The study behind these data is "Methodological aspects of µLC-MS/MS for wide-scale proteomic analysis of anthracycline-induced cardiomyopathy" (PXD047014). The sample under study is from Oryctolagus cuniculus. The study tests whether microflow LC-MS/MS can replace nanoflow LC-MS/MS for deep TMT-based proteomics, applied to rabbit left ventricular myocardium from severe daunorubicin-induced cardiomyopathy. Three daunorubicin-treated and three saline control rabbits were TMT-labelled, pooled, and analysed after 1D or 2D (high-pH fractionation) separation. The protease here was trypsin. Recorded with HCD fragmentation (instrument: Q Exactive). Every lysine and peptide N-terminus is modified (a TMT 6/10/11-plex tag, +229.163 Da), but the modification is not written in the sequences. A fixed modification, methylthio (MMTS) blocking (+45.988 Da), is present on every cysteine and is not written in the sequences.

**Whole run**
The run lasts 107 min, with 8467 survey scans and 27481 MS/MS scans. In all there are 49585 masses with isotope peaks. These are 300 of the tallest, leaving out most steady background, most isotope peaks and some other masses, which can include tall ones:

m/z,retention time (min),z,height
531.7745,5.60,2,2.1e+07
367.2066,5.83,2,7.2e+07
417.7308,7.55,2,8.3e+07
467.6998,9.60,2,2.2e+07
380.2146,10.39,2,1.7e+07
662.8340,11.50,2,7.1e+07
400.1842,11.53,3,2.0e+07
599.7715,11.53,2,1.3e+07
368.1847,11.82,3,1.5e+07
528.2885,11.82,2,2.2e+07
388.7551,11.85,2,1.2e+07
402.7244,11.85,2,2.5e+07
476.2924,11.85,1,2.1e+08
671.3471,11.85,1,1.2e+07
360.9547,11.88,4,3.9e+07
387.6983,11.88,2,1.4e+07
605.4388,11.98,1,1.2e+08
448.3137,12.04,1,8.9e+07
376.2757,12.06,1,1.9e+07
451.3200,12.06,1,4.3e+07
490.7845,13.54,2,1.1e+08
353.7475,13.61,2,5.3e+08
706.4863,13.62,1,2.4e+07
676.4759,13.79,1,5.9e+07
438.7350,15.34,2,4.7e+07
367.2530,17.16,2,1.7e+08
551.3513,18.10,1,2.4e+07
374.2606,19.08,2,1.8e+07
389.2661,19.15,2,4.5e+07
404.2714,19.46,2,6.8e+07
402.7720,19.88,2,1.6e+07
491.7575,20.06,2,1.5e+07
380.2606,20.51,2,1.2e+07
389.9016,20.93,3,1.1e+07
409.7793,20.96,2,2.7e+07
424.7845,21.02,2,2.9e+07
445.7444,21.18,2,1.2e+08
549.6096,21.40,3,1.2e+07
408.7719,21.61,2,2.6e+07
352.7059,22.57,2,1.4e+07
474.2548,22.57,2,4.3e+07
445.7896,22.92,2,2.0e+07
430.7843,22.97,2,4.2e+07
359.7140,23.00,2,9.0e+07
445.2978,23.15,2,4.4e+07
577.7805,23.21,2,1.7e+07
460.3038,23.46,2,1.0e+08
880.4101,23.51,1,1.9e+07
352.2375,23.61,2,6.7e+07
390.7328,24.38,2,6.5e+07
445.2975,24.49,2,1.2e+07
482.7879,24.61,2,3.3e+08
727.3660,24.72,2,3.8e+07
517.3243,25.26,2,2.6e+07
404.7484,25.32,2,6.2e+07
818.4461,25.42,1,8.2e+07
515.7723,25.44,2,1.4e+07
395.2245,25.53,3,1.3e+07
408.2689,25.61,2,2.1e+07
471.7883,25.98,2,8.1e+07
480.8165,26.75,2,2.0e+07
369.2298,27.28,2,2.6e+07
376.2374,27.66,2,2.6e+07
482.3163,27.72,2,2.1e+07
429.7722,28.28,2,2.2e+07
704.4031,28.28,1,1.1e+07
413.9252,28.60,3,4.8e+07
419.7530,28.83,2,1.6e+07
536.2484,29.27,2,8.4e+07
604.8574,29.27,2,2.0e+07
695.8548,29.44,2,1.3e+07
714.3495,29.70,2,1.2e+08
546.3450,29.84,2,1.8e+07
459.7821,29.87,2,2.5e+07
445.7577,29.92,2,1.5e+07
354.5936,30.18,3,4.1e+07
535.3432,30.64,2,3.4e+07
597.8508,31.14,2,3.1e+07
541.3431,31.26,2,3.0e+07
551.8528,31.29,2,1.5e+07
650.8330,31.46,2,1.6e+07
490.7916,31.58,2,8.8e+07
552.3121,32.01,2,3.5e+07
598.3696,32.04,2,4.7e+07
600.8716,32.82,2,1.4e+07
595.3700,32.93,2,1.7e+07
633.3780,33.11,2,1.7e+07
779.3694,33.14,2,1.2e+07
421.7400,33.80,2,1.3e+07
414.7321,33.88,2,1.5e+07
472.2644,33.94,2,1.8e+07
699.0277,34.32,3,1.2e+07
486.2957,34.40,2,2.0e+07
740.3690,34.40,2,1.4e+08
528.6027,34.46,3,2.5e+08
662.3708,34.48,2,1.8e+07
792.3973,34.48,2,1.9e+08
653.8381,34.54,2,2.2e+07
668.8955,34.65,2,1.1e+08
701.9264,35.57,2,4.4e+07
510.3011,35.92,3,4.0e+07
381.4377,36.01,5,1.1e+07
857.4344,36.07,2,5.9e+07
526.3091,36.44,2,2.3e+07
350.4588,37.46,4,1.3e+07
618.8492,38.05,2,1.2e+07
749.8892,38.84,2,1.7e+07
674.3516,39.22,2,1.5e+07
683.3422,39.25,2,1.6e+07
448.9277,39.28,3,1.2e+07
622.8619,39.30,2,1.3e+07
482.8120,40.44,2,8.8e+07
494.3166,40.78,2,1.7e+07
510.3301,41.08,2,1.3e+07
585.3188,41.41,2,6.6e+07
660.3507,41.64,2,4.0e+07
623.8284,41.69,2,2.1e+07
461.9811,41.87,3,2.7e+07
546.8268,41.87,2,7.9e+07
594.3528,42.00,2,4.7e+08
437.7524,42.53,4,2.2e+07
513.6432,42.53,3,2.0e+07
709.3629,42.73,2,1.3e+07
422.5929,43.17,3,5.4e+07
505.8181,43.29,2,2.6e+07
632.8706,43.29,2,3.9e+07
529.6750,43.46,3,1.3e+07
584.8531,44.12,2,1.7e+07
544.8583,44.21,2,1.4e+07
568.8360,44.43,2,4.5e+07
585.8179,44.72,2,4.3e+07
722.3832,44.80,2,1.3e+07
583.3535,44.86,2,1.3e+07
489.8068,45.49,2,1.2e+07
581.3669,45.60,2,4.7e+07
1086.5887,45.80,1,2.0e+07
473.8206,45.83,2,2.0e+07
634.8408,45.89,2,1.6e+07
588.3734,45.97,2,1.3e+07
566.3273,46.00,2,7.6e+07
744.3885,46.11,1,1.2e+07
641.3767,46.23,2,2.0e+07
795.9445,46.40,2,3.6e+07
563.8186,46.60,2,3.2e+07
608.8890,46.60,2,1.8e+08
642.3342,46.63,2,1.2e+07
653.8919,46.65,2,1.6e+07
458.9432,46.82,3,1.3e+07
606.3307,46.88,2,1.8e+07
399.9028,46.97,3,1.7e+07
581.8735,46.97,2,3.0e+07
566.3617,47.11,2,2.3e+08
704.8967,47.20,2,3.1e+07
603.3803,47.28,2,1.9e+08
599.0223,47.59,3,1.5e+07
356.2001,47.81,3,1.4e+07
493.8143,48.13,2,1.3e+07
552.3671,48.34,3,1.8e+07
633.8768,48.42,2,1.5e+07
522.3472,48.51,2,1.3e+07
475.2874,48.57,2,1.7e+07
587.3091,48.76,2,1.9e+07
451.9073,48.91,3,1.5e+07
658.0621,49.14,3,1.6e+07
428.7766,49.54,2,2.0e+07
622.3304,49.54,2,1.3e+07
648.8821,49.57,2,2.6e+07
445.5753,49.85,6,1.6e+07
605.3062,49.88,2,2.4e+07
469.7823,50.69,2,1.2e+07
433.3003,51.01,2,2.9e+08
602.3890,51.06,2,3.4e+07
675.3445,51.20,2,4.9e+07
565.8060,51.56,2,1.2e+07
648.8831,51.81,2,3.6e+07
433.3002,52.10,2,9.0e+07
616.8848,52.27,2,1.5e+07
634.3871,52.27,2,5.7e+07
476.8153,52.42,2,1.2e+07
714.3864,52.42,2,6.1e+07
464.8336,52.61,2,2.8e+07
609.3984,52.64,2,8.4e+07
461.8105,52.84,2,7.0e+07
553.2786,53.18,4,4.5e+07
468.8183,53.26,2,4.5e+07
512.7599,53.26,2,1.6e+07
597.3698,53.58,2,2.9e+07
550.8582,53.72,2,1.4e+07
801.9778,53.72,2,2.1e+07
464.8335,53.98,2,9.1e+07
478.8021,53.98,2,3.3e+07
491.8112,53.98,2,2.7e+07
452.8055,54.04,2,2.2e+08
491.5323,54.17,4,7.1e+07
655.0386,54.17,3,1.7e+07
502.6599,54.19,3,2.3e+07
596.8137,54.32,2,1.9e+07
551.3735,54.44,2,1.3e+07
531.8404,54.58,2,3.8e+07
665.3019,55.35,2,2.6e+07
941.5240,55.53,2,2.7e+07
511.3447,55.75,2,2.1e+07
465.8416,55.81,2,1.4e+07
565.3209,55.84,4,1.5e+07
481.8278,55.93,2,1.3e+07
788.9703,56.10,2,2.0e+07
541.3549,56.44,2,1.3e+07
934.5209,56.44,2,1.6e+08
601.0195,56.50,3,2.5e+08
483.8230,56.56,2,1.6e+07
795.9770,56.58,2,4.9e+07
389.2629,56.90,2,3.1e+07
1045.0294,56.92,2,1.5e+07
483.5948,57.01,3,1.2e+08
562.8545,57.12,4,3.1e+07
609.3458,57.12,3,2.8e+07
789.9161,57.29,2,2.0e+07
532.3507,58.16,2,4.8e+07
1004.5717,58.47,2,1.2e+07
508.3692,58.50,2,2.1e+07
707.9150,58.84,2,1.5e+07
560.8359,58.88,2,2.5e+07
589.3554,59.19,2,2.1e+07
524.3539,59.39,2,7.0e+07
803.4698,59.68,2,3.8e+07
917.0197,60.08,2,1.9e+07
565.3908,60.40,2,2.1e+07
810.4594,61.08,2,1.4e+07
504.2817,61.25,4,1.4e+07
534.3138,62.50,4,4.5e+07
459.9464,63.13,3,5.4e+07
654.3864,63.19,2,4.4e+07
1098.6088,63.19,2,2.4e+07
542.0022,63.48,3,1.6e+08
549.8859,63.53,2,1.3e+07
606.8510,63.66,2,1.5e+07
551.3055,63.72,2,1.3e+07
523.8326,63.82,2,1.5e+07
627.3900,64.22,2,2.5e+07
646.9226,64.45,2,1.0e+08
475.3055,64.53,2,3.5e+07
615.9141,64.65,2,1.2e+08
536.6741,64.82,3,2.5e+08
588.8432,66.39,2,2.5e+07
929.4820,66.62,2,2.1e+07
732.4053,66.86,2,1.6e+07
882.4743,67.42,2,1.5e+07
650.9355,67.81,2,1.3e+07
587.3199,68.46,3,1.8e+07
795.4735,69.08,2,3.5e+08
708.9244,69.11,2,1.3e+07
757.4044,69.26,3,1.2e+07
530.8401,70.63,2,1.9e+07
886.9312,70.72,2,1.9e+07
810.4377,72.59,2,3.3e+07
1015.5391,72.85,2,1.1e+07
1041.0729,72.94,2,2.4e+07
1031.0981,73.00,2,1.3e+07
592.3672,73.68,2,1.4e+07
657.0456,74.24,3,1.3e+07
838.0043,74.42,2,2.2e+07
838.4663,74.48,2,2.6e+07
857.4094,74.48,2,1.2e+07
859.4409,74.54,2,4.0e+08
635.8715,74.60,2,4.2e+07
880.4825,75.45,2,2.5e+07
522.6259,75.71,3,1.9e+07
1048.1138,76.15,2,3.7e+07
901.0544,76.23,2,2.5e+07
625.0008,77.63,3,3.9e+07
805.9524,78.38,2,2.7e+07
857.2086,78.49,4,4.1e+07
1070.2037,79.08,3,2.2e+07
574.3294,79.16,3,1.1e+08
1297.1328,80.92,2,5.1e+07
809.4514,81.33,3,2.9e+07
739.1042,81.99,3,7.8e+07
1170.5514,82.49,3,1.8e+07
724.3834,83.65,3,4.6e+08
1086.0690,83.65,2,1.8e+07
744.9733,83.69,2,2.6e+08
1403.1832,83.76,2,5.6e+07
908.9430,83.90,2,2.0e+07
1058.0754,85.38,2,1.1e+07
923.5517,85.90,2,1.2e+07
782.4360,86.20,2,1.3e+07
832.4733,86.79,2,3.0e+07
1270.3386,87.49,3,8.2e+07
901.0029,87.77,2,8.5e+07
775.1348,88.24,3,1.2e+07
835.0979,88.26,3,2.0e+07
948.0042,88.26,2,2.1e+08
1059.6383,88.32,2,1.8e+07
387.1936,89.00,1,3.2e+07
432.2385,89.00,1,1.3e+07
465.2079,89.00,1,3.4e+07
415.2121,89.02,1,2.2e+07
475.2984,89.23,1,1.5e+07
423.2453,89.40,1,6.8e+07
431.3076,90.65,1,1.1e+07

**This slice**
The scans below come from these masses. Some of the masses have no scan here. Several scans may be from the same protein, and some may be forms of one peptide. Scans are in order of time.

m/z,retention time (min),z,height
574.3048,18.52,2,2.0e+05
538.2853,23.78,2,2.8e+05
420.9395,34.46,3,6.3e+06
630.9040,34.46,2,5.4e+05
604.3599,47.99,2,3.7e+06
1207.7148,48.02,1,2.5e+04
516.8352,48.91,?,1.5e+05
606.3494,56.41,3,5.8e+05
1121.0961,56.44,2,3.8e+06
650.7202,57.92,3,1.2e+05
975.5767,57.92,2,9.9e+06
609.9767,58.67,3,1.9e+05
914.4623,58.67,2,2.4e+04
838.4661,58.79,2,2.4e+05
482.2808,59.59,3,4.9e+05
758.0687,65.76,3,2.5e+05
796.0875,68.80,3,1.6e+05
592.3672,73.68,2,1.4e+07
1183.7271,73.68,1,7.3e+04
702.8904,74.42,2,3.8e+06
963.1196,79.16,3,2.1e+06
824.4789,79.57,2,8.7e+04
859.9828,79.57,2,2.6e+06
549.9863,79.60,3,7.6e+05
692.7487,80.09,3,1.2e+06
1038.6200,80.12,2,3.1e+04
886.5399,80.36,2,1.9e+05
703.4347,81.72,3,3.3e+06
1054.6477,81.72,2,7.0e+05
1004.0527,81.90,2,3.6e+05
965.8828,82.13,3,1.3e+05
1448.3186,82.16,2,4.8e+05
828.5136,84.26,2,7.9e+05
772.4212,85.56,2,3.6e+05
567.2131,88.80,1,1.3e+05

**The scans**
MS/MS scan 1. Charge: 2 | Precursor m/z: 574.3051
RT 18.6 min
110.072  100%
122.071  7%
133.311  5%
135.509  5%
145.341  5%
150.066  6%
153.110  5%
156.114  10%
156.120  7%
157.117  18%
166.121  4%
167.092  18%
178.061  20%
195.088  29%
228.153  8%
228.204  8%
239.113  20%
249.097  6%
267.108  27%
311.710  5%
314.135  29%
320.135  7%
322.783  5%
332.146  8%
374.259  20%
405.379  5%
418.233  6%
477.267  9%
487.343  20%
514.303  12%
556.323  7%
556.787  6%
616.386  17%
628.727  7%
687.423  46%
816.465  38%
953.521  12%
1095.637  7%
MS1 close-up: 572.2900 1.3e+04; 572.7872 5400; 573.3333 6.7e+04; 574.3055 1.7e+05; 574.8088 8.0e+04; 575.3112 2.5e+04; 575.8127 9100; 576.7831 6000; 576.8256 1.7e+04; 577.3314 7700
Possible sequences: unassigned

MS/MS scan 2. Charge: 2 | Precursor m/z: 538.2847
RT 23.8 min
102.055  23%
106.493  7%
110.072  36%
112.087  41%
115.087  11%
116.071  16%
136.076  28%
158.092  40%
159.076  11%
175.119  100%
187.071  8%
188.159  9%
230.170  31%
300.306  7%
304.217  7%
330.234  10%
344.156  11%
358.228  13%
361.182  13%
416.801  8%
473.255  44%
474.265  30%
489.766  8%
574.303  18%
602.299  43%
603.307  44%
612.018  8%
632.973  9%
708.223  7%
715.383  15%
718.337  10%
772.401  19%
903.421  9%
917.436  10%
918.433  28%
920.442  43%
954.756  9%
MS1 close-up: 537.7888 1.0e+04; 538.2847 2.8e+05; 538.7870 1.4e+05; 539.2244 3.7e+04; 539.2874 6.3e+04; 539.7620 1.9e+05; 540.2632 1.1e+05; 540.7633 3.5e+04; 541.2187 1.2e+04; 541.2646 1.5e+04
Possible sequences:
1) QDELGER 99%
From: Splicing factor 3B subunit 3 (SF3B3, G1SL60)
Peak identities:
* 175.119 = y1
* 603.307 = y5
* 473.255 = b2
* 602.299 = b3
* 112.087 = imm(R-NH3)
* 158.092 = y1-NH3
* 230.170 = tag ion
* 474.265 = y4
* 102.055 = imm(E)
* 772.401 = b5
* 574.303 = a3
* 715.383 = b4
* 358.228 = b1
* 361.182 = y3
* 344.156 = y3-NH3
* 159.076 = internal GE-CO
* 718.337 = y6
* 330.234 = a1
* 187.071 = internal GE

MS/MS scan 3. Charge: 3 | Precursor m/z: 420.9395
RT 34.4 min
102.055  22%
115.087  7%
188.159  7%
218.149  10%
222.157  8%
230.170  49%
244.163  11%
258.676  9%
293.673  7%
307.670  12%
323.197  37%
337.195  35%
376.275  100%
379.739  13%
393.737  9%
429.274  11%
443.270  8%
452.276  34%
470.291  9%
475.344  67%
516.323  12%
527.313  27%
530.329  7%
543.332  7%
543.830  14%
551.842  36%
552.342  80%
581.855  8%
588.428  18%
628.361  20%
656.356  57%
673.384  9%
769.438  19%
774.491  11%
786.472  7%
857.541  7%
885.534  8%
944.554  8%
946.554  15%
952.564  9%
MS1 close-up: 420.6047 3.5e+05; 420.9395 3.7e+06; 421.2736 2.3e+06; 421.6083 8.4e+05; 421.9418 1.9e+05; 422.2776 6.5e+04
Possible sequences:
1) TRGELVK 90%
From: 2-oxoglutarate dehydrogenase complex component E1 (OGDH, G1SHI9)
Peak identities:
* 376.275 = y1
* 475.344 = y2
* 656.356 = b4-NH3
* 230.170 = tag ion
* 337.195 = b4 2+
* 527.313 = b3-NH3
* 102.055 = imm(E)
* 769.438 = b5-NH3
* 588.428 = y3
* 244.163 = b2 2+
* 774.491 = y5
* 393.737 = b5 2+
* 470.291 = b2-NH3
* 673.384 = b4
* 885.534 = b6
* 443.270 = b6 2+
* 857.541 = a6
* 786.472 = b5

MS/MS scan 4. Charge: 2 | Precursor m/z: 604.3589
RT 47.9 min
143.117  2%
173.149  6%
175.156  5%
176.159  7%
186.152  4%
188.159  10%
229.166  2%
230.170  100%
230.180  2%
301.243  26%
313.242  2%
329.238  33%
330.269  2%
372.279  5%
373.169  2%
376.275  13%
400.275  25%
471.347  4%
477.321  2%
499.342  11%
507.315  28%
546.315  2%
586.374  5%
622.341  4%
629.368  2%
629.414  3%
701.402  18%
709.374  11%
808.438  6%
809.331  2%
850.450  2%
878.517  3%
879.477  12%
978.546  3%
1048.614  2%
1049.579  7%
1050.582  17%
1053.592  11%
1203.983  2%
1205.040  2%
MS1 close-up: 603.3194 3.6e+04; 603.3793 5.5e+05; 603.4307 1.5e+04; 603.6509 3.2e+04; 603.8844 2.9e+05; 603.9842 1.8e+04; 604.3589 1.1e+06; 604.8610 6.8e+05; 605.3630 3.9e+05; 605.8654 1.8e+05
Possible sequences:
1) VAVSDMK 99%
From: Cytoplasmic aconitate hydratase (ACO1, Q01059)
Peak identities:
* 230.170 = tag ion
* 329.238 = b1
* 507.315 = y2
* 301.243 = a1
* 400.275 = b2
* 701.402 = b5
* 376.275 = y1
* 879.477 = y6
* 499.342 = b3
* 709.374 = y4
* 808.438 = y5
* 372.279 = a2
* 586.374 = b4
* 622.341 = y3
* 471.347 = a3
* 373.169 = internal AVSD

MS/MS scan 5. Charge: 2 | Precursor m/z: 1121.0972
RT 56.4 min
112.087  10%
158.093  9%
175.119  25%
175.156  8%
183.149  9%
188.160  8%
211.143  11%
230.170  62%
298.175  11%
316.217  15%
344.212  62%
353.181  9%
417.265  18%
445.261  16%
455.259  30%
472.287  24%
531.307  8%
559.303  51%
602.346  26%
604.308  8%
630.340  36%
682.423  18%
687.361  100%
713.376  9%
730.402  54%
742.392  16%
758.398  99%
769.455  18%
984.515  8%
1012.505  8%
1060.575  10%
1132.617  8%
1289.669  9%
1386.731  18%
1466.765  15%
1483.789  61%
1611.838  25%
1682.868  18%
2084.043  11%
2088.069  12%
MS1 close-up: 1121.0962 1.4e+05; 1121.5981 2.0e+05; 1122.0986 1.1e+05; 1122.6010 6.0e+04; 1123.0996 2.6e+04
Possible sequences:
1) NTNAGAPPGTAYQSPLPLSR 99%
From: 2-oxoglutarate dehydrogenase complex component E1 (OGDH, G1SHI9)
Peak identities:
* 687.361 = b5
* 758.398 = b6
* 230.170 = tag ion
* 344.212 = b1
* 1483.789 = y14
* 730.402 = a6
* 559.303 = b3
* 630.340 = b4
* 455.259 = y4-NH3
* 602.346 = a4
* 175.119 = y1
* 1611.838 = y16
* 472.287 = y4
* 1386.731 = y13
* 417.265 = a2
* 1682.868 = y17
* 769.455 = y7
* 682.423 = y6
* 742.392 = y14 2+
* 445.261 = b2
* 316.217 = a1
* 1466.765 = y14-NH3
* 211.143 = internal PL
* 298.175 = internal SPL
* 1060.575 = y9
* 112.087 = imm(R-NH3)
* 353.181 = internal PPGT
* 183.149 = internal PL-CO
* 158.093 = y1-NH3
* 531.307 = a3

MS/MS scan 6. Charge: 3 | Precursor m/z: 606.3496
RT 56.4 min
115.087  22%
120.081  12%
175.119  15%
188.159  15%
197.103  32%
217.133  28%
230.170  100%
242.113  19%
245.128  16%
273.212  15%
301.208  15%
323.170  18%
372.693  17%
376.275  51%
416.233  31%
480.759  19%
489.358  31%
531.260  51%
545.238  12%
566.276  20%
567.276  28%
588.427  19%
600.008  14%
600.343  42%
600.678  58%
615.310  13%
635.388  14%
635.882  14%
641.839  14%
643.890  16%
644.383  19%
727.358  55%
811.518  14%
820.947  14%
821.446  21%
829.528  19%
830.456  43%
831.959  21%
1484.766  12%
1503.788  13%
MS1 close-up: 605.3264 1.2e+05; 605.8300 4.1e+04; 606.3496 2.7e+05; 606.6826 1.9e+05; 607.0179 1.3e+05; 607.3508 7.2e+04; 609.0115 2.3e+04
Possible sequences:
1) ADDGRPFP(ox)QVIK 70%
From: Fructose-bisphosphate aldolase A (ALDOA, P00883), if the peptide is right
Peak identities:
* 230.170 = tag ion
* 600.678 = p-NH3 3+
* 727.358 = b5-NH3
* 531.260 = b3
* 376.275 = y1
* 600.343 = p-H2O 3+
* 489.358 = y2
* 416.233 = b2
* 217.133 = internal PF-CO
* 588.427 = y3
* 829.528 = y5
* 242.113 = internal P(ox)Q
* 372.693 = b5 2+
* 245.128 = internal PF
* 643.890 = y9 2+
* 273.212 = a1
* 301.208 = b1
* 615.310 = b9 2+
* 120.081 = imm(F)

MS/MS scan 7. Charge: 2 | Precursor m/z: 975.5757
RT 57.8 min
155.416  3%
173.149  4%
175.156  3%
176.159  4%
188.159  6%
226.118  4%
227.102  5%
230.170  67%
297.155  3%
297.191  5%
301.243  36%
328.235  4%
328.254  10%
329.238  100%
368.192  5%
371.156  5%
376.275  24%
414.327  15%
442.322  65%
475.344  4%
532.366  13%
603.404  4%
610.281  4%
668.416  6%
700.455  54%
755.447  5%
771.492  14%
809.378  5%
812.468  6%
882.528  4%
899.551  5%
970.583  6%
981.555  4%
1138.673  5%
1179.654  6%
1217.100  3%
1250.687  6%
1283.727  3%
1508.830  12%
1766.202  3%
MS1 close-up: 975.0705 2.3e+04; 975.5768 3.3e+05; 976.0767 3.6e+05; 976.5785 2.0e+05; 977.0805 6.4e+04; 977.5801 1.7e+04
Possible sequences:
1) VIPESGPAAQAPAGVK 99%
From: 2-oxoglutarate dehydrogenase complex component E1 (OGDH, G1SHI9)
Peak identities:
* 329.238 = b1
* 230.170 = tag ion
* 442.322 = b2
* 700.455 = y5
* 301.243 = a1
* 376.275 = y1
* 414.327 = a2
* 771.492 = y6
* 532.366 = y3
* 1508.830 = y14
* 668.416 = b4
* 970.583 = y8
* 1250.687 = b11
* 812.468 = b6
* 1179.654 = b10
* 1138.673 = y10
* 899.551 = y7
* 368.192 = internal PAAQ
* 755.447 = b5
* 227.102 = internal PE
* 371.156 = internal PESG
* 603.404 = y4
* 226.118 = internal GPA
* 475.344 = y2
* 882.528 = y7-NH3
* 297.155 = internal QAP

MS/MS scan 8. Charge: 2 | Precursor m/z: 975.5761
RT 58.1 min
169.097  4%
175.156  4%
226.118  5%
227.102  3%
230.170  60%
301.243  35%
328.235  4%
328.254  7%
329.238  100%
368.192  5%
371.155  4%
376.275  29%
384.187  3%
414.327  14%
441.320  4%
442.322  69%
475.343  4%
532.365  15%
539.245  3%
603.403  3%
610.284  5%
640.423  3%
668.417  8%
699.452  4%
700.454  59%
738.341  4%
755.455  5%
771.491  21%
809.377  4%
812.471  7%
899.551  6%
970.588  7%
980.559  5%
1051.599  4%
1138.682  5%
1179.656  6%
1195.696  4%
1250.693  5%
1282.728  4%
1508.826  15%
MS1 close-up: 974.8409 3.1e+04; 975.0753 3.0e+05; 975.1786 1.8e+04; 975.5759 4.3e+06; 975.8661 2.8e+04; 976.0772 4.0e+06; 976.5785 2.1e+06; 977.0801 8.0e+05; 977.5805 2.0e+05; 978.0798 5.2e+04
The same precursor as scan 7 and at about the same time. Recurring here: that scan's y3, y4, y5, y6, y7, y8, y10 and y14.
Possible sequences:
1) VIPESGPAAQAPAGVK 99%
From: 2-oxoglutarate dehydrogenase complex component E1 (OGDH, G1SHI9)
Peak identities:
* 329.238 = b1
* 442.322 = b2
* 230.170 = tag ion
* 700.454 = y5
* 301.243 = a1
* 376.275 = y1
* 771.491 = y6
* 1508.826 = y14
* 532.365 = y3
* 414.327 = a2
* 668.417 = b4
* 812.471 = b6
* 970.588 = y8
* 899.551 = y7
* 1179.656 = b10
* 1250.693 = b11
* 1138.682 = y10
* 755.455 = b5
* 226.118 = internal GPA
* 368.192 = internal PAAQ
* 980.559 = b8
* 1195.696 = y11
* 1282.728 = y12
* 1051.599 = b9
* 475.343 = y2
* 169.097 = internal PA
* 371.155 = internal PESG
* 539.245 = internal PESGPA
* 227.102 = internal PE
* 640.423 = a4
* 603.403 = y4

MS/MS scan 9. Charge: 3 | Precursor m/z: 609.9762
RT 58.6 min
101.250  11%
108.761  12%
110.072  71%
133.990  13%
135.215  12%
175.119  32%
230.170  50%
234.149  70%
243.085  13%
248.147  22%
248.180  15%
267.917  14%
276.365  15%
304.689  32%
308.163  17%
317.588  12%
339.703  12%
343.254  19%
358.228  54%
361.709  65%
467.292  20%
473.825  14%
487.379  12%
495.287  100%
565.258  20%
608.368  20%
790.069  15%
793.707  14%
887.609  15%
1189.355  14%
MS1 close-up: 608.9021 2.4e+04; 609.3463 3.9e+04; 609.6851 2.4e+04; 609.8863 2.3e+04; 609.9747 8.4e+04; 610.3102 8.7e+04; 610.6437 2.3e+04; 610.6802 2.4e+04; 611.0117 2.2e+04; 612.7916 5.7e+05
Possible sequences:
1) QHLNLNNAEQLCR 98%
From: Phosphatidylserine lipase ABHD16A (ABHD16A, G1TMM5)
Peak identities:
* 495.287 = b2
* 110.072 = imm(H)
* 361.709 = b4 2+
* 358.228 = b1
* 230.170 = tag ion
* 304.689 = b3 2+
* 175.119 = y1
* 248.147 = b2 2+
* 608.368 = b3
* 565.258 = y4
* 467.292 = a2

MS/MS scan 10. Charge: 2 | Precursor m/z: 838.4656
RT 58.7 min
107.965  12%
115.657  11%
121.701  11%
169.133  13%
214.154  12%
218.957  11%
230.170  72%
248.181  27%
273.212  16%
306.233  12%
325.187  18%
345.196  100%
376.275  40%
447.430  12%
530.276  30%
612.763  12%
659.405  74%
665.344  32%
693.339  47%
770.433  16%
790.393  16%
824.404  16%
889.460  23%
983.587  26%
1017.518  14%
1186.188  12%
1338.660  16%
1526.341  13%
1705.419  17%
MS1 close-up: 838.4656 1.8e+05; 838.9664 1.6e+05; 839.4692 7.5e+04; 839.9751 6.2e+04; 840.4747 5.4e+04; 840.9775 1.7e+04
Possible sequences:
1) N(deam)GAGYPVQPWK 99%
From: 2'-5' oligoadenylate synthase (OAS2, G1TAA7)
Peak identities:
* 345.196 = b1
* 659.405 = y3
* 230.170 = tag ion
* 693.339 = b5
* 376.275 = y1
* 665.344 = a5
* 530.276 = b4
* 983.587 = y6
* 889.460 = b7
* 325.187 = internal PVQ
* 770.433 = y4-NH3
* 790.393 = b6
* 1017.518 = b8

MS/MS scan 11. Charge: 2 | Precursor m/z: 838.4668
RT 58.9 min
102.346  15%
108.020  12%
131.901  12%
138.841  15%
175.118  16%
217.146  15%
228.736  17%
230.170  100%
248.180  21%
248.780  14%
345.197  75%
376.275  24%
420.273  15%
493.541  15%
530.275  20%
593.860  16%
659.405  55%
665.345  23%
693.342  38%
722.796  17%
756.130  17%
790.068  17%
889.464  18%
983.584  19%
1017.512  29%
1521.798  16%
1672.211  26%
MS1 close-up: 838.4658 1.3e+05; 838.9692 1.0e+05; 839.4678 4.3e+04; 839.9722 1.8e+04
The same precursor as scan 10 and at about the same time. Recurring here: that scan's b1, b4, b5, b7, b8, y1, y3 and y6.
Possible sequences:
1) N(deam)GAGYPVQPWK 99%
From: 2'-5' oligoadenylate synthase (OAS2, G1TAA7)
Peak identities:
* 230.170 = tag ion
* 345.197 = b1
* 659.405 = y3
* 693.342 = b5
* 1017.512 = b8
* 376.275 = y1
* 665.345 = a5
* 530.275 = b4
* 983.584 = y6
* 889.464 = b7

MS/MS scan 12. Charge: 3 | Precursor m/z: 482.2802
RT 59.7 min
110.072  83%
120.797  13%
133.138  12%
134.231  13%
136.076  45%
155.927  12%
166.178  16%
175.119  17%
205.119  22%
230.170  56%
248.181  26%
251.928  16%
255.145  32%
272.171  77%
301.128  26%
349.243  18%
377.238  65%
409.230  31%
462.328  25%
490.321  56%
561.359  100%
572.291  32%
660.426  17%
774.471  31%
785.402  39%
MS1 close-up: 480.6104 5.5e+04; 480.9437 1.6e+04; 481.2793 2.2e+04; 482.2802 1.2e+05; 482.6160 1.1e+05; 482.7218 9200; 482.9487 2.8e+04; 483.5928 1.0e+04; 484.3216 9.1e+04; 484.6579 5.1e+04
Possible sequences:
1) FLAVGGVYHPR 99%
From: Glutathione S-transferase 3, mitochondrial (MGST3, A0A5F9DVT4)
Peak identities:
* 561.359 = b3
* 110.072 = imm(H)
* 272.171 = y2
* 377.238 = b1
* 490.321 = b2
* 230.170 = tag ion
* 136.076 = imm(Y)
* 785.402 = y7
* 255.145 = y2-NH3
* 572.291 = y4
* 409.230 = y3
* 774.471 = b6
* 301.128 = internal YH
* 462.328 = a2
* 205.119 = y3 2+
* 349.243 = a1
* 175.119 = y1
* 660.426 = b4

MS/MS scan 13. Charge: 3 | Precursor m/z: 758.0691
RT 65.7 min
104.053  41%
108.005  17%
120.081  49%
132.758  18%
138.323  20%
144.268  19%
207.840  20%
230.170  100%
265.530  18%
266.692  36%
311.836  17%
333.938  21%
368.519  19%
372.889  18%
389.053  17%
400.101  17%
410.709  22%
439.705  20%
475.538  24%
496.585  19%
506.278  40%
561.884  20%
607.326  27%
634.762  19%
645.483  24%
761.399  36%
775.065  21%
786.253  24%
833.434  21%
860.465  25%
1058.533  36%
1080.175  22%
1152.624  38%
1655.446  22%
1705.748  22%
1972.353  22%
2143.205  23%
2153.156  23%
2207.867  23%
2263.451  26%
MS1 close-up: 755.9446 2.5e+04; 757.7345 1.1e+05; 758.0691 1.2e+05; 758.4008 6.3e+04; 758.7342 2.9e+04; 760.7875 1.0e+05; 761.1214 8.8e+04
Possible sequences:
1) FETPGVMQFTNEEKR picked at isotope +1 80%
From: 2-oxoglutarate dehydrogenase complex component E1 (OGDH, G1SHI9), if the peptide is right
Peak identities:
* 230.170 = tag ion
* 120.081 = imm(F)
* 104.053 = imm(M)
* 506.278 = b2
* 1152.624 = y7
* 266.692 = y2 2+
* 761.399 = b5
* 607.326 = b3
* 860.465 = b6

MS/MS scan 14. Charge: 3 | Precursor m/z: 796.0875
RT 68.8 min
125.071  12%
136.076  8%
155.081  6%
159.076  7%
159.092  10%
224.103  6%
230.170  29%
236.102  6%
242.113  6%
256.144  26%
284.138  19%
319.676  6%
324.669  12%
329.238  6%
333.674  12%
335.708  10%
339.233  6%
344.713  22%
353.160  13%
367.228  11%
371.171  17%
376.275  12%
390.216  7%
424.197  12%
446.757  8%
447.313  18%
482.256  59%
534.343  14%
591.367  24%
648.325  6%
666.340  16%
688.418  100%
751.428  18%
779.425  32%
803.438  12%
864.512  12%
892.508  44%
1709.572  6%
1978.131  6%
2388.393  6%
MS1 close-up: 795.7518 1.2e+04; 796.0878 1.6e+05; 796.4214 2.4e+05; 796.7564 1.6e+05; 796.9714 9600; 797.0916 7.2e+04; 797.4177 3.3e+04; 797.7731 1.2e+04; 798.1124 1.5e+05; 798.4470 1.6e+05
Possible sequences:
1) HDPSLLPWSASYDPGSAK 99%
From: Carbonic anhydrase (CA3, U3KMX4)
Peak identities:
* 688.418 = y5
* 482.256 = b2
* 892.508 = b6
* 779.425 = b5
* 230.170 = tag ion
* 256.144 = internal PW-CO
* 591.367 = y4
* 344.713 = y5 2+
* 284.138 = internal PW
* 447.313 = y2
* 751.428 = a5
* 371.171 = internal PWS
* 666.340 = b4
* 534.343 = y3
* 353.160 = internal PWS-H2O
* 324.669 = b4-H2O 2+
* 376.275 = y1
* 803.438 = y6
* 333.674 = b4 2+
* 864.512 = a6
* 367.228 = b1
* 159.092 = imm(W)
* 335.708 = y5-H2O 2+
* 446.757 = b6 2+
* 136.076 = imm(Y)
* 159.076 = internal SA
* 390.216 = b5 2+
* 339.233 = a1
* 155.081 = internal PG
* 224.103 = internal PGS-H2O
* 242.113 = internal PGS
* 648.325 = b4-H2O

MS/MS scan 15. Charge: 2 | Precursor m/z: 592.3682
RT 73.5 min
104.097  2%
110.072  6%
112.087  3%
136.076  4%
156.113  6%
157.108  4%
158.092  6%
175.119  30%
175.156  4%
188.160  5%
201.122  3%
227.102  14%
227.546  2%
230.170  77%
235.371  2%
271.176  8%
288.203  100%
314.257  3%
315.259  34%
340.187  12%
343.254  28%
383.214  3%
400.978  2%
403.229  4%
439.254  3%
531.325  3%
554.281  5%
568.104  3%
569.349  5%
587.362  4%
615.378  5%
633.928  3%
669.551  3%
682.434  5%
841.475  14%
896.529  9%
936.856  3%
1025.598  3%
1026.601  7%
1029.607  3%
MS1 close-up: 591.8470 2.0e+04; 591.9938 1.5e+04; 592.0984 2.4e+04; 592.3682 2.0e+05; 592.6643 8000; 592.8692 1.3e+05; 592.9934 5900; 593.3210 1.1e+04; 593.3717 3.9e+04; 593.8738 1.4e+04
Possible sequences:
1) IPELVDLR 99%
From: Acyl-CoA synthetase long chain family member 1 (G1SPB6)
Peak identities:
* 288.203 = y2
* 230.170 = tag ion
* 315.259 = a1
* 175.119 = y1
* 343.254 = b1
* 227.102 = internal PE
* 841.475 = y7
* 340.187 = internal PEL
* 896.529 = b6
* 271.176 = y2-NH3
* 158.092 = y1-NH3
* 569.349 = b3
* 554.281 = internal PELVD
* 615.378 = y5
* 682.434 = b4
* 403.229 = y3
* 157.108 = y1-H2O
* 112.087 = imm(R-NH3)
* 439.254 = internal PELV

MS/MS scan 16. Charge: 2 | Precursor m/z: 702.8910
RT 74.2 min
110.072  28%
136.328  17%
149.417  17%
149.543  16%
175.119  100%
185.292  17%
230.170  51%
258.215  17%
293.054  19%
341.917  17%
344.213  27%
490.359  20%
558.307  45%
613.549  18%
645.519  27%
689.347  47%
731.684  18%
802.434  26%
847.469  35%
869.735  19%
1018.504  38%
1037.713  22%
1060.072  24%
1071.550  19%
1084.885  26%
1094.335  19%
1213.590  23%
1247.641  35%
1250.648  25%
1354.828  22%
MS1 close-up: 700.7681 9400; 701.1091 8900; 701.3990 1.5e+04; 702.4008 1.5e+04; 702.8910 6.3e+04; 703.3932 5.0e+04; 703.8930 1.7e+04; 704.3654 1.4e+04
Possible sequences:
1) NVDMLSELVR 99%
From: Nucleosome assembly protein 1 like 4 (NAP1L4, A0A5F9CEA3)
Peak identities:
* 175.119 = y1
* 230.170 = tag ion
* 689.347 = b4
* 558.307 = b3
* 1018.504 = b7
* 847.469 = y7
* 344.213 = b1
* 802.434 = b5

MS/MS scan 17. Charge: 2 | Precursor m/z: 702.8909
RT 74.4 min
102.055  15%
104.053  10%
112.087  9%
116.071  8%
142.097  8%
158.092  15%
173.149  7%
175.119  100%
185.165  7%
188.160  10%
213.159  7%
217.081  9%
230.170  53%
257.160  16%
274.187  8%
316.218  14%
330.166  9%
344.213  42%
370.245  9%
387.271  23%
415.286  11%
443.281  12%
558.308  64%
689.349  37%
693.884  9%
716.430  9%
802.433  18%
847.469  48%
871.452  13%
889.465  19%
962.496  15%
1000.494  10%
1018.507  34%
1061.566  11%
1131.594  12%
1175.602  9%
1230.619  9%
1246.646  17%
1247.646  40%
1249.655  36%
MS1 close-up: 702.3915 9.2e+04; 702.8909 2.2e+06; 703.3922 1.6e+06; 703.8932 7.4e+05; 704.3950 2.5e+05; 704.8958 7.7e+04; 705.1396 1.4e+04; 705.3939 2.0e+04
Same precursor as scan 16 and at about the same time. Recurring here: that scan's b1, b3, b4, b5, b7, y1 and y7.
Possible sequences:
1) NVDMLSELVR 99%
From: Nucleosome assembly protein 1 like 4 (NAP1L4, A0A5F9CEA3)
Peak identities:
* 175.119 = y1
* 558.308 = b3
* 230.170 = tag ion
* 847.469 = y7
* 344.213 = b1
* 689.349 = b4
* 1018.507 = b7
* 387.271 = y3
* 889.465 = b6
* 802.433 = b5
* 257.160 = y2-NH3
* 102.055 = imm(E)
* 962.496 = y8
* 158.092 = y1-NH3
* 316.218 = a1
* 871.452 = b6-H2O
* 443.281 = b2
* 1131.594 = b8
* 415.286 = a2
* 1061.566 = y9
* 104.053 = imm(M)
* 1000.494 = b7-H2O
* 112.087 = imm(R-NH3)
* 693.884 = p-H2O 2+
* 330.166 = internal LSE
* 217.081 = internal SE
* 716.430 = y6
* 370.245 = y3-NH3
* 274.187 = y2
* 185.165 = internal LV-CO
* 213.159 = internal LV

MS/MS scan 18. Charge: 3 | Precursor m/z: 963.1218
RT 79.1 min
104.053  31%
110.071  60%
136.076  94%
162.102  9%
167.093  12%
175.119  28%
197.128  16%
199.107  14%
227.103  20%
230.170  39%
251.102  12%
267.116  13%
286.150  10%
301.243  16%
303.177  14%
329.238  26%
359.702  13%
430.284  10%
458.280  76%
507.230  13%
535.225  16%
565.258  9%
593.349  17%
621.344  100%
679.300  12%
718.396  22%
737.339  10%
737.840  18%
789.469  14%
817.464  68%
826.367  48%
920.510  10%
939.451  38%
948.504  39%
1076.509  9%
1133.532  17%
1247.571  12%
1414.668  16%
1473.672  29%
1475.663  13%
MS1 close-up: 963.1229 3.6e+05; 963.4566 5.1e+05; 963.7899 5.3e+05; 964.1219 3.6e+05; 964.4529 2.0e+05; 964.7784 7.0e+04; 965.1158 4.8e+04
Possible sequences:
1) VEYPVMYSTDPENGHLFNCIQR 99%
From: Glutathione S-transferase 3, mitochondrial (MGST3, A0A5F9DVT4)
Peak identities:
* 621.344 = b3
* 136.076 = imm(Y)
* 458.280 = b2
* 817.464 = b5
* 110.071 = imm(H)
* 826.367 = y6
* 230.170 = tag ion
* 948.504 = b6
* 939.451 = y7
* 104.053 = imm(M)
* 1473.672 = y12
* 175.119 = y1
* 329.238 = b1
* 718.396 = b4
* 227.103 = internal PE
* 593.349 = a3
* 1133.532 = y9
* 197.128 = internal PV
* 301.243 = a1
* 535.225 = internal PENGH
* 1414.668 = b10
* 199.107 = internal PE-CO
* 303.177 = y2
* 789.469 = a5
* 679.300 = y5
* 251.102 = internal YS
* 1247.571 = y10
* 430.284 = a2
* 920.510 = a6
* 737.339 = y12 2+
* 286.150 = y2-NH3
* 565.258 = y4
* 1076.509 = y8

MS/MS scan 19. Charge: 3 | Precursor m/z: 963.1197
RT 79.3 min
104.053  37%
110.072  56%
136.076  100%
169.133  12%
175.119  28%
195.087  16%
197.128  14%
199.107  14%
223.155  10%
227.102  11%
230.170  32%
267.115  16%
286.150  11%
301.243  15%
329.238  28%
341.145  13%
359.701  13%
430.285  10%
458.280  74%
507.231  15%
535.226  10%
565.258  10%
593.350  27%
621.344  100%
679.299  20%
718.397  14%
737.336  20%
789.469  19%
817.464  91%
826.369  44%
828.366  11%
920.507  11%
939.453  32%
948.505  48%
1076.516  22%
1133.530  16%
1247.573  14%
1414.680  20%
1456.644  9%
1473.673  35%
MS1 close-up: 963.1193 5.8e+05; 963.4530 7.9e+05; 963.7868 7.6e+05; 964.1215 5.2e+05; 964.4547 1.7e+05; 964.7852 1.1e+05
Same precursor as scan 18 and at about the same time. Shared peaks include that scan's y5, y6, y7, y8, y9, y10, y12 and y12 2+.
Possible sequences:
1) VEYPVMYSTDPENGHLFNCIQR 99%
From: Glutathione S-transferase 3, mitochondrial (MGST3, A0A5F9DVT4)
Peak identities:
* 136.076 = imm(Y)
* 621.344 = b3
* 817.464 = b5
* 458.280 = b2
* 110.072 = imm(H)
* 948.505 = b6
* 826.369 = y6
* 104.053 = imm(M)
* 1473.673 = y12
* 230.170 = tag ion
* 939.453 = y7
* 175.119 = y1
* 329.238 = b1
* 593.350 = a3
* 1076.516 = y8
* 679.299 = y5
* 737.336 = y12 2+
* 1414.680 = b10
* 789.469 = a5
* 1133.530 = y9
* 195.087 = internal GH
* 301.243 = a1
* 197.128 = internal PV
* 1247.573 = y10
* 718.397 = b4
* 199.107 = internal PE-CO
* 341.145 = internal PEN
* 169.133 = internal PV-CO
* 286.150 = y2-NH3
* 227.102 = internal PE
* 920.507 = a6
* 535.226 = internal PENGH
* 565.258 = y4
* 430.285 = a2
* 1456.644 = y12-NH3

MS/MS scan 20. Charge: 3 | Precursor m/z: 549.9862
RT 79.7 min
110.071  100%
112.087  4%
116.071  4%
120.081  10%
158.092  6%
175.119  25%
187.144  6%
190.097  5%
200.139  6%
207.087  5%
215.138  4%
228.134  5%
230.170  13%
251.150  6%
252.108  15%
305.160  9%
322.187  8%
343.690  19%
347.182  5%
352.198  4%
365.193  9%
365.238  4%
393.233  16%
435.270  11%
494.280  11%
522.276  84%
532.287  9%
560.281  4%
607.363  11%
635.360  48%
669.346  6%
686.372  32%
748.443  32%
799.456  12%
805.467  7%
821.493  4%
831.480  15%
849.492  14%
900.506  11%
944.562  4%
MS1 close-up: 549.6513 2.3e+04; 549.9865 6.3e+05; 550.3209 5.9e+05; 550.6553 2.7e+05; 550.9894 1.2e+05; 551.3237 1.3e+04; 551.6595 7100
Possible sequences:
1) YEILTIHNLFR 99%
From: Heparin cofactor 2 (SERPIND1, P47776)
Peak identities:
* 110.071 = imm(H)
* 522.276 = b2
* 635.360 = b3
* 686.372 = y5
* 748.443 = b4
* 175.119 = y1
* 343.690 = y5 2+
* 393.233 = b1
* 252.108 = internal HN
* 831.480 = b5-H2O
* 849.492 = b5
* 230.170 = tag ion
* 799.456 = y6
* 900.506 = y7
* 494.280 = a2
* 607.363 = a3
* 435.270 = y3
* 120.081 = imm(F)
* 365.193 = internal IHN
* 305.160 = y2-NH3
* 532.287 = y4-NH3
* 322.187 = y2
* 158.092 = y1-NH3
* 251.150 = internal IH
* 187.144 = internal LT-CO
* 669.346 = y5-NH3
* 200.139 = internal NL-CO
* 228.134 = internal NL
* 215.138 = internal LT
* 112.087 = imm(R-NH3)
* 365.238 = a1
* 944.562 = b6-H2O
* 352.198 = internal TIH
* 821.493 = a5

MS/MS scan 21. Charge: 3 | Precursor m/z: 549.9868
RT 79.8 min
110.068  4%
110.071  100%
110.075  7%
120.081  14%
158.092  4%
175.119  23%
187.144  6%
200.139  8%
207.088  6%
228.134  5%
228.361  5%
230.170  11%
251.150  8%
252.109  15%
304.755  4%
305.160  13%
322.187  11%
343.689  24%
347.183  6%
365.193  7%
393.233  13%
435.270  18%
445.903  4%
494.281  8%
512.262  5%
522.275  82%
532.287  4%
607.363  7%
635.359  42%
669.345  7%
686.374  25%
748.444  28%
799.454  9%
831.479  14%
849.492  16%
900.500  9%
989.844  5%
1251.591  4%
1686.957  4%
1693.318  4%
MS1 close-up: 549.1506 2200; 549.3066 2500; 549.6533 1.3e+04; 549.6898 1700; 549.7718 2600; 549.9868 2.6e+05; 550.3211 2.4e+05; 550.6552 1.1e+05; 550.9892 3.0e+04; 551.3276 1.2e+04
The same precursor as scan 20 and at about the same time. Recurring here: scan 20's b5, y1, y2, y3, y5, y5 2+, y6 and y7.
Possible sequences:
1) YEILTIHNLFR 99%
From: Heparin cofactor 2 (SERPIND1, P47776)
Peak identities:
* 110.071 = imm(H)
* 522.275 = b2
* 635.359 = b3
* 748.444 = b4
* 686.374 = y5
* 343.689 = y5 2+
* 175.119 = y1
* 435.270 = y3
* 849.492 = b5
* 252.109 = internal HN
* 831.479 = b5-H2O
* 120.081 = imm(F)
* 305.160 = y2-NH3
* 393.233 = b1
* 230.170 = tag ion
* 322.187 = y2
* 900.500 = y7
* 799.454 = y6
* 200.139 = internal NL-CO
* 494.281 = a2
* 251.150 = internal IH
* 607.363 = a3
* 365.193 = internal IHN
* 669.345 = y5-NH3
* 228.134 = internal NL
* 512.262 = internal HNLF
* 158.092 = y1-NH3
* 532.287 = y4-NH3

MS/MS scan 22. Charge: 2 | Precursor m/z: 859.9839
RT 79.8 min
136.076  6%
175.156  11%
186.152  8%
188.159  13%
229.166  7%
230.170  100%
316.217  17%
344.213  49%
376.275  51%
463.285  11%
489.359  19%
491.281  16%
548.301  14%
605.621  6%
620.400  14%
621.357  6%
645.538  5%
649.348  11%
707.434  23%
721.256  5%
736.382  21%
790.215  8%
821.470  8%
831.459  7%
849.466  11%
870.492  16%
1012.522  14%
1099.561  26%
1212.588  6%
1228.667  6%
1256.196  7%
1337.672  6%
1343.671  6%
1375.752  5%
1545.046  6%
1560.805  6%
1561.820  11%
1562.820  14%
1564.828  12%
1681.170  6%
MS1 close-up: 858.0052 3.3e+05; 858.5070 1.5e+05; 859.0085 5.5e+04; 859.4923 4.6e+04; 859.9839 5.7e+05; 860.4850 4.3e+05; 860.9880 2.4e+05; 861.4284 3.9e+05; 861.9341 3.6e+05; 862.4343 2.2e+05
Possible sequences:
1) NFGTSLYSMIK 99%
From: Annexin (ANXA5, G1TED6)
Peak identities:
* 230.170 = tag ion
* 376.275 = y1
* 344.213 = b1
* 1099.561 = b8
* 707.434 = y4
* 736.382 = b5
* 489.359 = y2
* 316.217 = a1
* 870.492 = y5
* 491.281 = b2
* 1012.522 = b7
* 620.400 = y3
* 548.301 = b3
* 649.348 = b4
* 849.466 = b6
* 463.285 = a2
* 821.470 = a6
* 831.459 = b6-H2O
* 136.076 = imm(Y)
* 1212.588 = b9-H2O
* 621.357 = a4
* 1375.752 = y10

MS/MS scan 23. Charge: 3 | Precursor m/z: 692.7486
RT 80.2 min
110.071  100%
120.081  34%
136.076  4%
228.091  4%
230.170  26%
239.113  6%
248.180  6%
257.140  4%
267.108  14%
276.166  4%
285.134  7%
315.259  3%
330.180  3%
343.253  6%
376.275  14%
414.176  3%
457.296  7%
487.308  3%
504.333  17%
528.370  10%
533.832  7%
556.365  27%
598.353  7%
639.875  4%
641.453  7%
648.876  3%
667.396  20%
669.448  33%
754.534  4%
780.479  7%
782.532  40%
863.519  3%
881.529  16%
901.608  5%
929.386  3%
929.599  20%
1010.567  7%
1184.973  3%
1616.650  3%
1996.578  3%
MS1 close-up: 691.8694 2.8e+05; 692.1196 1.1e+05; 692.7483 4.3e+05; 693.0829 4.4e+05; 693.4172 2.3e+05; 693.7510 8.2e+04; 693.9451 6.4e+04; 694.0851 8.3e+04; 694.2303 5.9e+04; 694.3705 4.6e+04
Possible sequences:
1) IGGVILFHETLYQK 99%
From: Fructose-bisphosphate aldolase A (ALDOA, P00883) (or a close relative)
Peak identities:
* 110.071 = imm(H)
* 782.532 = b6
* 120.081 = imm(F)
* 669.448 = b5
* 556.365 = b4
* 230.170 = tag ion
* 929.599 = b7
* 667.396 = y3
* 504.333 = y2
* 881.529 = y5
* 376.275 = y1
* 267.108 = internal HE
* 528.370 = a4
* 457.296 = b3
* 285.134 = internal FH
* 780.479 = y4
* 641.453 = a5
* 1010.567 = y6
* 598.353 = b9 2+
* 533.832 = b8 2+
* 343.253 = b1
* 239.113 = internal HE-CO
* 901.608 = a7
* 754.534 = a6
* 639.875 = b10-H2O 2+
* 136.076 = imm(Y)
* 257.140 = internal FH-CO
* 487.308 = y2-NH3
* 414.176 = internal FHE
* 648.876 = b10 2+
* 315.259 = a1
* 863.519 = y5-H2O

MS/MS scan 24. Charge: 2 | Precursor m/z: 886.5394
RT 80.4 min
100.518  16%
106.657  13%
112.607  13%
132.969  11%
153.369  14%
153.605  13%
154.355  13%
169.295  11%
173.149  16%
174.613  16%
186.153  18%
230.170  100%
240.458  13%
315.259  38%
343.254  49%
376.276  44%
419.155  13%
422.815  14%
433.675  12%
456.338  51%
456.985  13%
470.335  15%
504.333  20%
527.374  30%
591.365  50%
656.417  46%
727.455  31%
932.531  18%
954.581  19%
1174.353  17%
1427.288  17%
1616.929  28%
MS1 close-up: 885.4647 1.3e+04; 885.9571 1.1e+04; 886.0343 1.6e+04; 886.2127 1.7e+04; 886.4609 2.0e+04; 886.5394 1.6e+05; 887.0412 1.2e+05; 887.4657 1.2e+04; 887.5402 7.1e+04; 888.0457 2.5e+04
Possible sequences:
1) LLAEALNQVSQK 99%
From: protein kinase C (PRKCD, A0A5F9C5L8)
Peak identities:
* 230.170 = tag ion
* 456.338 = b2
* 591.365 = y3
* 343.254 = b1
* 656.417 = b4
* 376.276 = y1
* 315.259 = a1
* 727.455 = b5
* 527.374 = b3
* 504.333 = y2
* 954.581 = b7
* 932.531 = y6

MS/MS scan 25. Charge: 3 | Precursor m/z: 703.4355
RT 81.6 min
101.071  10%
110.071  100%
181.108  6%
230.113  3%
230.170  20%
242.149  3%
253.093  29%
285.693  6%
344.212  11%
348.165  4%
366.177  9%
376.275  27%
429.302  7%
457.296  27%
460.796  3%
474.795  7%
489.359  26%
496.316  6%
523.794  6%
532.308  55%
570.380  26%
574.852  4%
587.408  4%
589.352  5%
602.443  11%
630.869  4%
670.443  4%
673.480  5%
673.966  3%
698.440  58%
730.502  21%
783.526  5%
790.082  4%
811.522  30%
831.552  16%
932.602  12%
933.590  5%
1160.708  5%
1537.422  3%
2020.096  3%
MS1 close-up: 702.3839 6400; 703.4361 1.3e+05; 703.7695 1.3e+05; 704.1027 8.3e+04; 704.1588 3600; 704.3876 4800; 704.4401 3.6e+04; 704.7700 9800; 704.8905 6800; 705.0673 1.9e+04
Possible sequences:
1) NILQLHDLTTGALLK 99%
From: Prolyl endopeptidase (PREP, A0A5F9D2C7)
Peak identities:
* 110.071 = imm(H)
* 698.440 = b4
* 532.308 = b7 2+
* 811.522 = b5
* 253.093 = internal HD
* 376.275 = y1
* 457.296 = b2
* 570.380 = b3
* 489.359 = y2
* 730.502 = y5
* 230.170 = tag ion
* 831.552 = y6
* 932.602 = y7
* 344.212 = b1
* 602.443 = y3
* 101.071 = imm(Q)
* 366.177 = internal LHD
* 474.795 = b6 2+
* 429.302 = a2
* 523.794 = b7-NH3 2+
* 783.526 = a5
* 673.480 = y4
* 1160.708 = y9
* 670.443 = a4
* 230.113 = internal TGA
* 242.149 = internal LQ

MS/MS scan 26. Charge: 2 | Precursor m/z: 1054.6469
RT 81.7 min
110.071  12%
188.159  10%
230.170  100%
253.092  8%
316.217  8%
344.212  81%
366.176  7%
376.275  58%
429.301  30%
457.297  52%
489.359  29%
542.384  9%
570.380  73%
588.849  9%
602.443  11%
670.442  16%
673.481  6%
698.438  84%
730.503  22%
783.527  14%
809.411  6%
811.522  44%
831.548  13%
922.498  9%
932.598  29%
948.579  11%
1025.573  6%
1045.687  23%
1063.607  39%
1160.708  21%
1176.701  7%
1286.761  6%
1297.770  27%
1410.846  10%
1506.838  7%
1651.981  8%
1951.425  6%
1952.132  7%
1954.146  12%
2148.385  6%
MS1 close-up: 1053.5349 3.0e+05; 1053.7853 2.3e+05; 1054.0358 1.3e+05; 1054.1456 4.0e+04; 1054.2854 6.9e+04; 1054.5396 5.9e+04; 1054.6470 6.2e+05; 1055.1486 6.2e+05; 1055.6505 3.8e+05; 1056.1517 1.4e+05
The same neutral mass as scan 25, at another charge and at about the same time. Recurring here: scan 25's y1, y2, y3, y4, y5, y6, y7 and y9.
Possible sequences:
1) NILQLHDLTTGALLK 99%
From: Prolyl endopeptidase (PREP, A0A5F9D2C7)
Peak identities:
* 230.170 = tag ion
* 698.438 = b4
* 344.212 = b1
* 570.380 = b3
* 376.275 = y1
* 457.297 = b2
* 811.522 = b5
* 1063.607 = b7
* 429.301 = a2
* 932.598 = y7
* 489.359 = y2
* 1297.770 = y10
* 1045.687 = y8
* 730.503 = y5
* 1160.708 = y9
* 670.442 = a4
* 783.527 = a5
* 831.548 = y6
* 110.071 = imm(H)
* 948.579 = b6
* 602.443 = y3
* 1410.846 = y11
* 588.849 = b8 2+
* 542.384 = a3
* 253.092 = internal HD
* 1651.981 = y13
* 316.217 = a1
* 1506.838 = b12
* 366.176 = internal LHD
* 1176.701 = b8
* 673.481 = y4

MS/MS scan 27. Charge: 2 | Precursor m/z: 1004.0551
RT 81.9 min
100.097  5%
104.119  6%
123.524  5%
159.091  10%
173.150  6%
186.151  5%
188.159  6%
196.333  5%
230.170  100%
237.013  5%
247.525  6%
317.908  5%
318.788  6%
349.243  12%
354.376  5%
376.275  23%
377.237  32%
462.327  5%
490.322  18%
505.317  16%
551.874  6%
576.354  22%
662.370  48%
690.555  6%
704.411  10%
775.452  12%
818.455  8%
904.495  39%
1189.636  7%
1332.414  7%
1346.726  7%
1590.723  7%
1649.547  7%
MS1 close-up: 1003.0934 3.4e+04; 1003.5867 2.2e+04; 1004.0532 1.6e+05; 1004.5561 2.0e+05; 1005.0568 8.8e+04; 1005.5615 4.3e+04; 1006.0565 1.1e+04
Possible sequences:
1) FLGDIEVWNQAEK 99%
From: threonine--tRNA ligase (TARS1, G1SDU6)
Peak identities:
* 230.170 = tag ion
* 662.370 = b4
* 904.495 = b6
* 377.237 = b1
* 376.275 = y1
* 576.354 = y3
* 490.322 = b2
* 505.317 = y2
* 349.243 = a1
* 775.452 = b5
* 704.411 = y4
* 159.091 = imm(W)
* 818.455 = y5
* 1189.636 = b8
* 462.327 = a2

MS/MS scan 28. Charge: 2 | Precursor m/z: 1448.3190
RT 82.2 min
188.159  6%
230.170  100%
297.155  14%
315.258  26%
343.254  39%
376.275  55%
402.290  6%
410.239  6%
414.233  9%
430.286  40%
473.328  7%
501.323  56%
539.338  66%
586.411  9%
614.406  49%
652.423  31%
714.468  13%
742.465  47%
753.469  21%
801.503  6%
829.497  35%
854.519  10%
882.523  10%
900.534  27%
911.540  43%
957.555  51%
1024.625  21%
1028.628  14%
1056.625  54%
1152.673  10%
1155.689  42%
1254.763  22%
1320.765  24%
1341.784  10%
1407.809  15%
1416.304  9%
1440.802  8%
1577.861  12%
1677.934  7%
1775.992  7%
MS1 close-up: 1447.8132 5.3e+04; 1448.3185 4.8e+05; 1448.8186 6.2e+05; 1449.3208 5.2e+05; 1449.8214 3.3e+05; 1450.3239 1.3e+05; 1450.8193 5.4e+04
Possible sequences:
1) ISALQSAGVVVSM(ox)SPAQLGTTIYK 99%
From: Succinate--CoA ligase [ADP/GDP-forming] subunit alpha, mitochondrial (SUCLG1, A0A5F9D3I3)
Peak identities:
* 230.170 = tag ion
* 539.338 = y2
* 501.323 = b3
* 376.275 = y1
* 1056.625 = b9
* 957.555 = b8
* 614.406 = b4
* 742.465 = b5
* 911.540 = y6
* 1155.689 = b10
* 430.286 = b2
* 343.254 = b1
* 829.497 = b6
* 652.423 = y3
* 900.534 = b7
* 315.258 = a1
* 1320.765 = y10
* 1254.763 = b11
* 1024.625 = y7
* 753.469 = y4
* 1407.809 = y11
* 297.155 = internal PAQ
* 1028.628 = a9
* 714.468 = a5
* 1577.861 = y13-CH4SO
* 1341.784 = b12
* 882.523 = b7-H2O
* 1152.673 = y8
* 854.519 = y5
* 586.411 = a4
* 473.328 = a3
* 410.239 = internal PAQL
* 402.290 = a2
* 801.503 = a6

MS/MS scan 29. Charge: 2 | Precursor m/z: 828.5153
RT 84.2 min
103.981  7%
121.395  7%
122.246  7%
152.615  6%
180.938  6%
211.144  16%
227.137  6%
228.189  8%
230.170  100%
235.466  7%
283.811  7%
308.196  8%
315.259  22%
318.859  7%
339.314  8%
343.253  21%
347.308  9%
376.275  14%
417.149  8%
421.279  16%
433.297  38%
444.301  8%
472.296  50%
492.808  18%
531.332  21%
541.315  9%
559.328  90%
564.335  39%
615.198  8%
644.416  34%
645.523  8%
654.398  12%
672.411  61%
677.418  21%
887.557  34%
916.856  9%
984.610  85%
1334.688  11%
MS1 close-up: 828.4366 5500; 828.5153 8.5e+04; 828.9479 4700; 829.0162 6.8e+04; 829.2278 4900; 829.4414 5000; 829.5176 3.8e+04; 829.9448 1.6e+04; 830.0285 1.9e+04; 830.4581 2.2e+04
Possible sequences:
1) IESLPPLLMGK 99%
From: Leucine-rich repeat-containing protein 57 (LRRC57, G1T0E9)
Peak identities:
* 230.170 = tag ion
* 559.328 = b3
* 984.610 = y7
* 672.411 = b4
* 472.296 = b2
* 564.335 = y3
* 433.297 = y2
* 644.416 = a4
* 887.557 = y6
* 315.259 = a1
* 531.332 = a3
* 343.253 = b1
* 677.418 = y4
* 492.808 = y7 2+
* 421.279 = internal LPPL
* 211.144 = internal LP
* 376.275 = y1
* 654.398 = b4-H2O
* 541.315 = b3-H2O
* 308.196 = internal LPP
* 444.301 = a2

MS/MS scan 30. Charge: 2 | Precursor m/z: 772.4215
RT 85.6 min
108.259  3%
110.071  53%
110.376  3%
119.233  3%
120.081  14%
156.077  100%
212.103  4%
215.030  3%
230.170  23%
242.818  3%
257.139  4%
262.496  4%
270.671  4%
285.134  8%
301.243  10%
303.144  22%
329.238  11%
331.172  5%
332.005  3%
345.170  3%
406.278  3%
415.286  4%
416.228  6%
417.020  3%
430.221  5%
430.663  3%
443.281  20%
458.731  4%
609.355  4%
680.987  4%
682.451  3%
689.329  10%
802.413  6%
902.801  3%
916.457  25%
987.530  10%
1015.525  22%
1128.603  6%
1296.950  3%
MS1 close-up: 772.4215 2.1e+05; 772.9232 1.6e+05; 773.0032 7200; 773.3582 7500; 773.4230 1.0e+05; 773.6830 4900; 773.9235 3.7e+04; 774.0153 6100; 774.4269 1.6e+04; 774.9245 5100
Possible sequences:
1) VNPCIGGVILFH 99%
From: Fructose-bisphosphate aldolase A (ALDOA, P00883)
Peak identities:
* 156.077 = y1
* 110.071 = imm(H)
* 916.457 = b7
* 230.170 = tag ion
* 303.144 = y2
* 1015.525 = b8
* 443.281 = b2
* 120.081 = imm(F)
* 329.238 = b1
* 689.329 = b4
* 987.530 = a8
* 301.243 = a1
* 285.134 = y2-H2O
* 802.413 = b5
* 1128.603 = b9
* 416.228 = y3
* 212.103 = internal NP
* 415.286 = a2

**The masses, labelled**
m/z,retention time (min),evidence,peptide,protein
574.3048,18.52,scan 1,unassigned,-
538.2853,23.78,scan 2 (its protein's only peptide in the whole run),QDELGER,SF3B3 (rests on one peptide)
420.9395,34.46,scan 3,TRGELVK,OGDH
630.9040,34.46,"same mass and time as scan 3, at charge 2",TRGELVK,OGDH
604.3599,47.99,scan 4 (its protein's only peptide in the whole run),VAVSDMK,ACO1 (rests on one peptide)
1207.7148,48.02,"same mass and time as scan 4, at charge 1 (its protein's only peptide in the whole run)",VAVSDMK,ACO1 (rests on one peptide)
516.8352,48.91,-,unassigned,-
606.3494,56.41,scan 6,ADDGRPFP(ox)QVIK (uncertain),"ALDOA, if the peptide is right"
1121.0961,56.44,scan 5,NTNAGAPPGTAYQSPLPLSR,OGDH
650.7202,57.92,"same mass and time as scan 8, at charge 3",VIPESGPAAQAPAGVK,OGDH
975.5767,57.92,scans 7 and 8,VIPESGPAAQAPAGVK,OGDH
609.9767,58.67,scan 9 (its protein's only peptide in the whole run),QHLNLNNAEQLCR,ABHD16A (rests on one peptide)
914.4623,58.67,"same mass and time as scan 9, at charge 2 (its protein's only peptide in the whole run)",QHLNLNNAEQLCR,ABHD16A (rests on one peptide)
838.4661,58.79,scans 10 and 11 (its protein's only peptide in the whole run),N(deam)GAGYPVQPWK,OAS2 (rests on one peptide)
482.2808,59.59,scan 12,FLAVGGVYHPR,MGST3
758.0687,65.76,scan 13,FETPGVMQFTNEEKR picked at isotope +1 (uncertain),"OGDH, if the peptide is right"
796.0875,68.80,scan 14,HDPSLLPWSASYDPGSAK,CA3
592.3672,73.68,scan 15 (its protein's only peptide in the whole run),IPELVDLR,Acyl-CoA synthetase long chain family member 1 (G1SPB6) (rests on one peptide)
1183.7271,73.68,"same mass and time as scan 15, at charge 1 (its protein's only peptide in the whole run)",IPELVDLR,Acyl-CoA synthetase long chain family member 1 (G1SPB6) (rests on one peptide)
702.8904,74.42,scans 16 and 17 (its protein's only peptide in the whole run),NVDMLSELVR,NAP1L4 (rests on one peptide)
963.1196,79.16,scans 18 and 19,VEYPVMYSTDPENGHLFNCIQR,MGST3
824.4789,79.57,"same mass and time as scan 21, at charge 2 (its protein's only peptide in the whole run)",YEILTIHNLFR,SERPIND1 (rests on one peptide)
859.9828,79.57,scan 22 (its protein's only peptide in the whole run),NFGTSLYSMIK,ANXA5 (rests on one peptide)
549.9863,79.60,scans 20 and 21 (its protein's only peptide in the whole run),YEILTIHNLFR,SERPIND1 (rests on one peptide)
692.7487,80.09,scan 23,IGGVILFHETLYQK,ALDOA (or a close relative)
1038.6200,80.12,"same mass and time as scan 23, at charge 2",IGGVILFHETLYQK,ALDOA (or a close relative)
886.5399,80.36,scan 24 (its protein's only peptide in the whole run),LLAEALNQVSQK,PRKCD (rests on one peptide)
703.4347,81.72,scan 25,NILQLHDLTTGALLK,PREP
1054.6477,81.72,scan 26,NILQLHDLTTGALLK,PREP
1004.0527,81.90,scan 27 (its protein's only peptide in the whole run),FLGDIEVWNQAEK,TARS1 (rests on one peptide)
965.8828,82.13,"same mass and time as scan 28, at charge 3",ISALQSAGVVVSM(ox)SPAQLGTTIYK,SUCLG1
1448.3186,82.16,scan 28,ISALQSAGVVVSM(ox)SPAQLGTTIYK,SUCLG1
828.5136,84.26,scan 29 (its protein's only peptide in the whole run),IESLPPLLMGK,LRRC57 (rests on one peptide)
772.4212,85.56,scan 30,VNPCIGGVILFH,ALDOA
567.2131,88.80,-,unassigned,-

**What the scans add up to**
- Scans 3, 5, 7 and 8: 3 peptides of 2-oxoglutarate dehydrogenase complex component E1 (OGDH, G1SHI9). These scans cover residues 82-101, 635-641 and 878-893 of its 1050 residues. Scan 13 may belong here too.
- Scans 12, 18 and 19: 2 peptides of Glutathione S-transferase 3, mitochondrial (MGST3, A0A5F9DVT4). These scans cover residues 58-79 and 94-104 of its 172 residues.
- Scans 23 and 30: 2 peptides of Fructose-bisphosphate aldolase A (ALDOA, P00883). These scans cover residues 70-87 of its 364 residues. 1 of the peptides could also come from a close relative. Scan 6 may belong here too.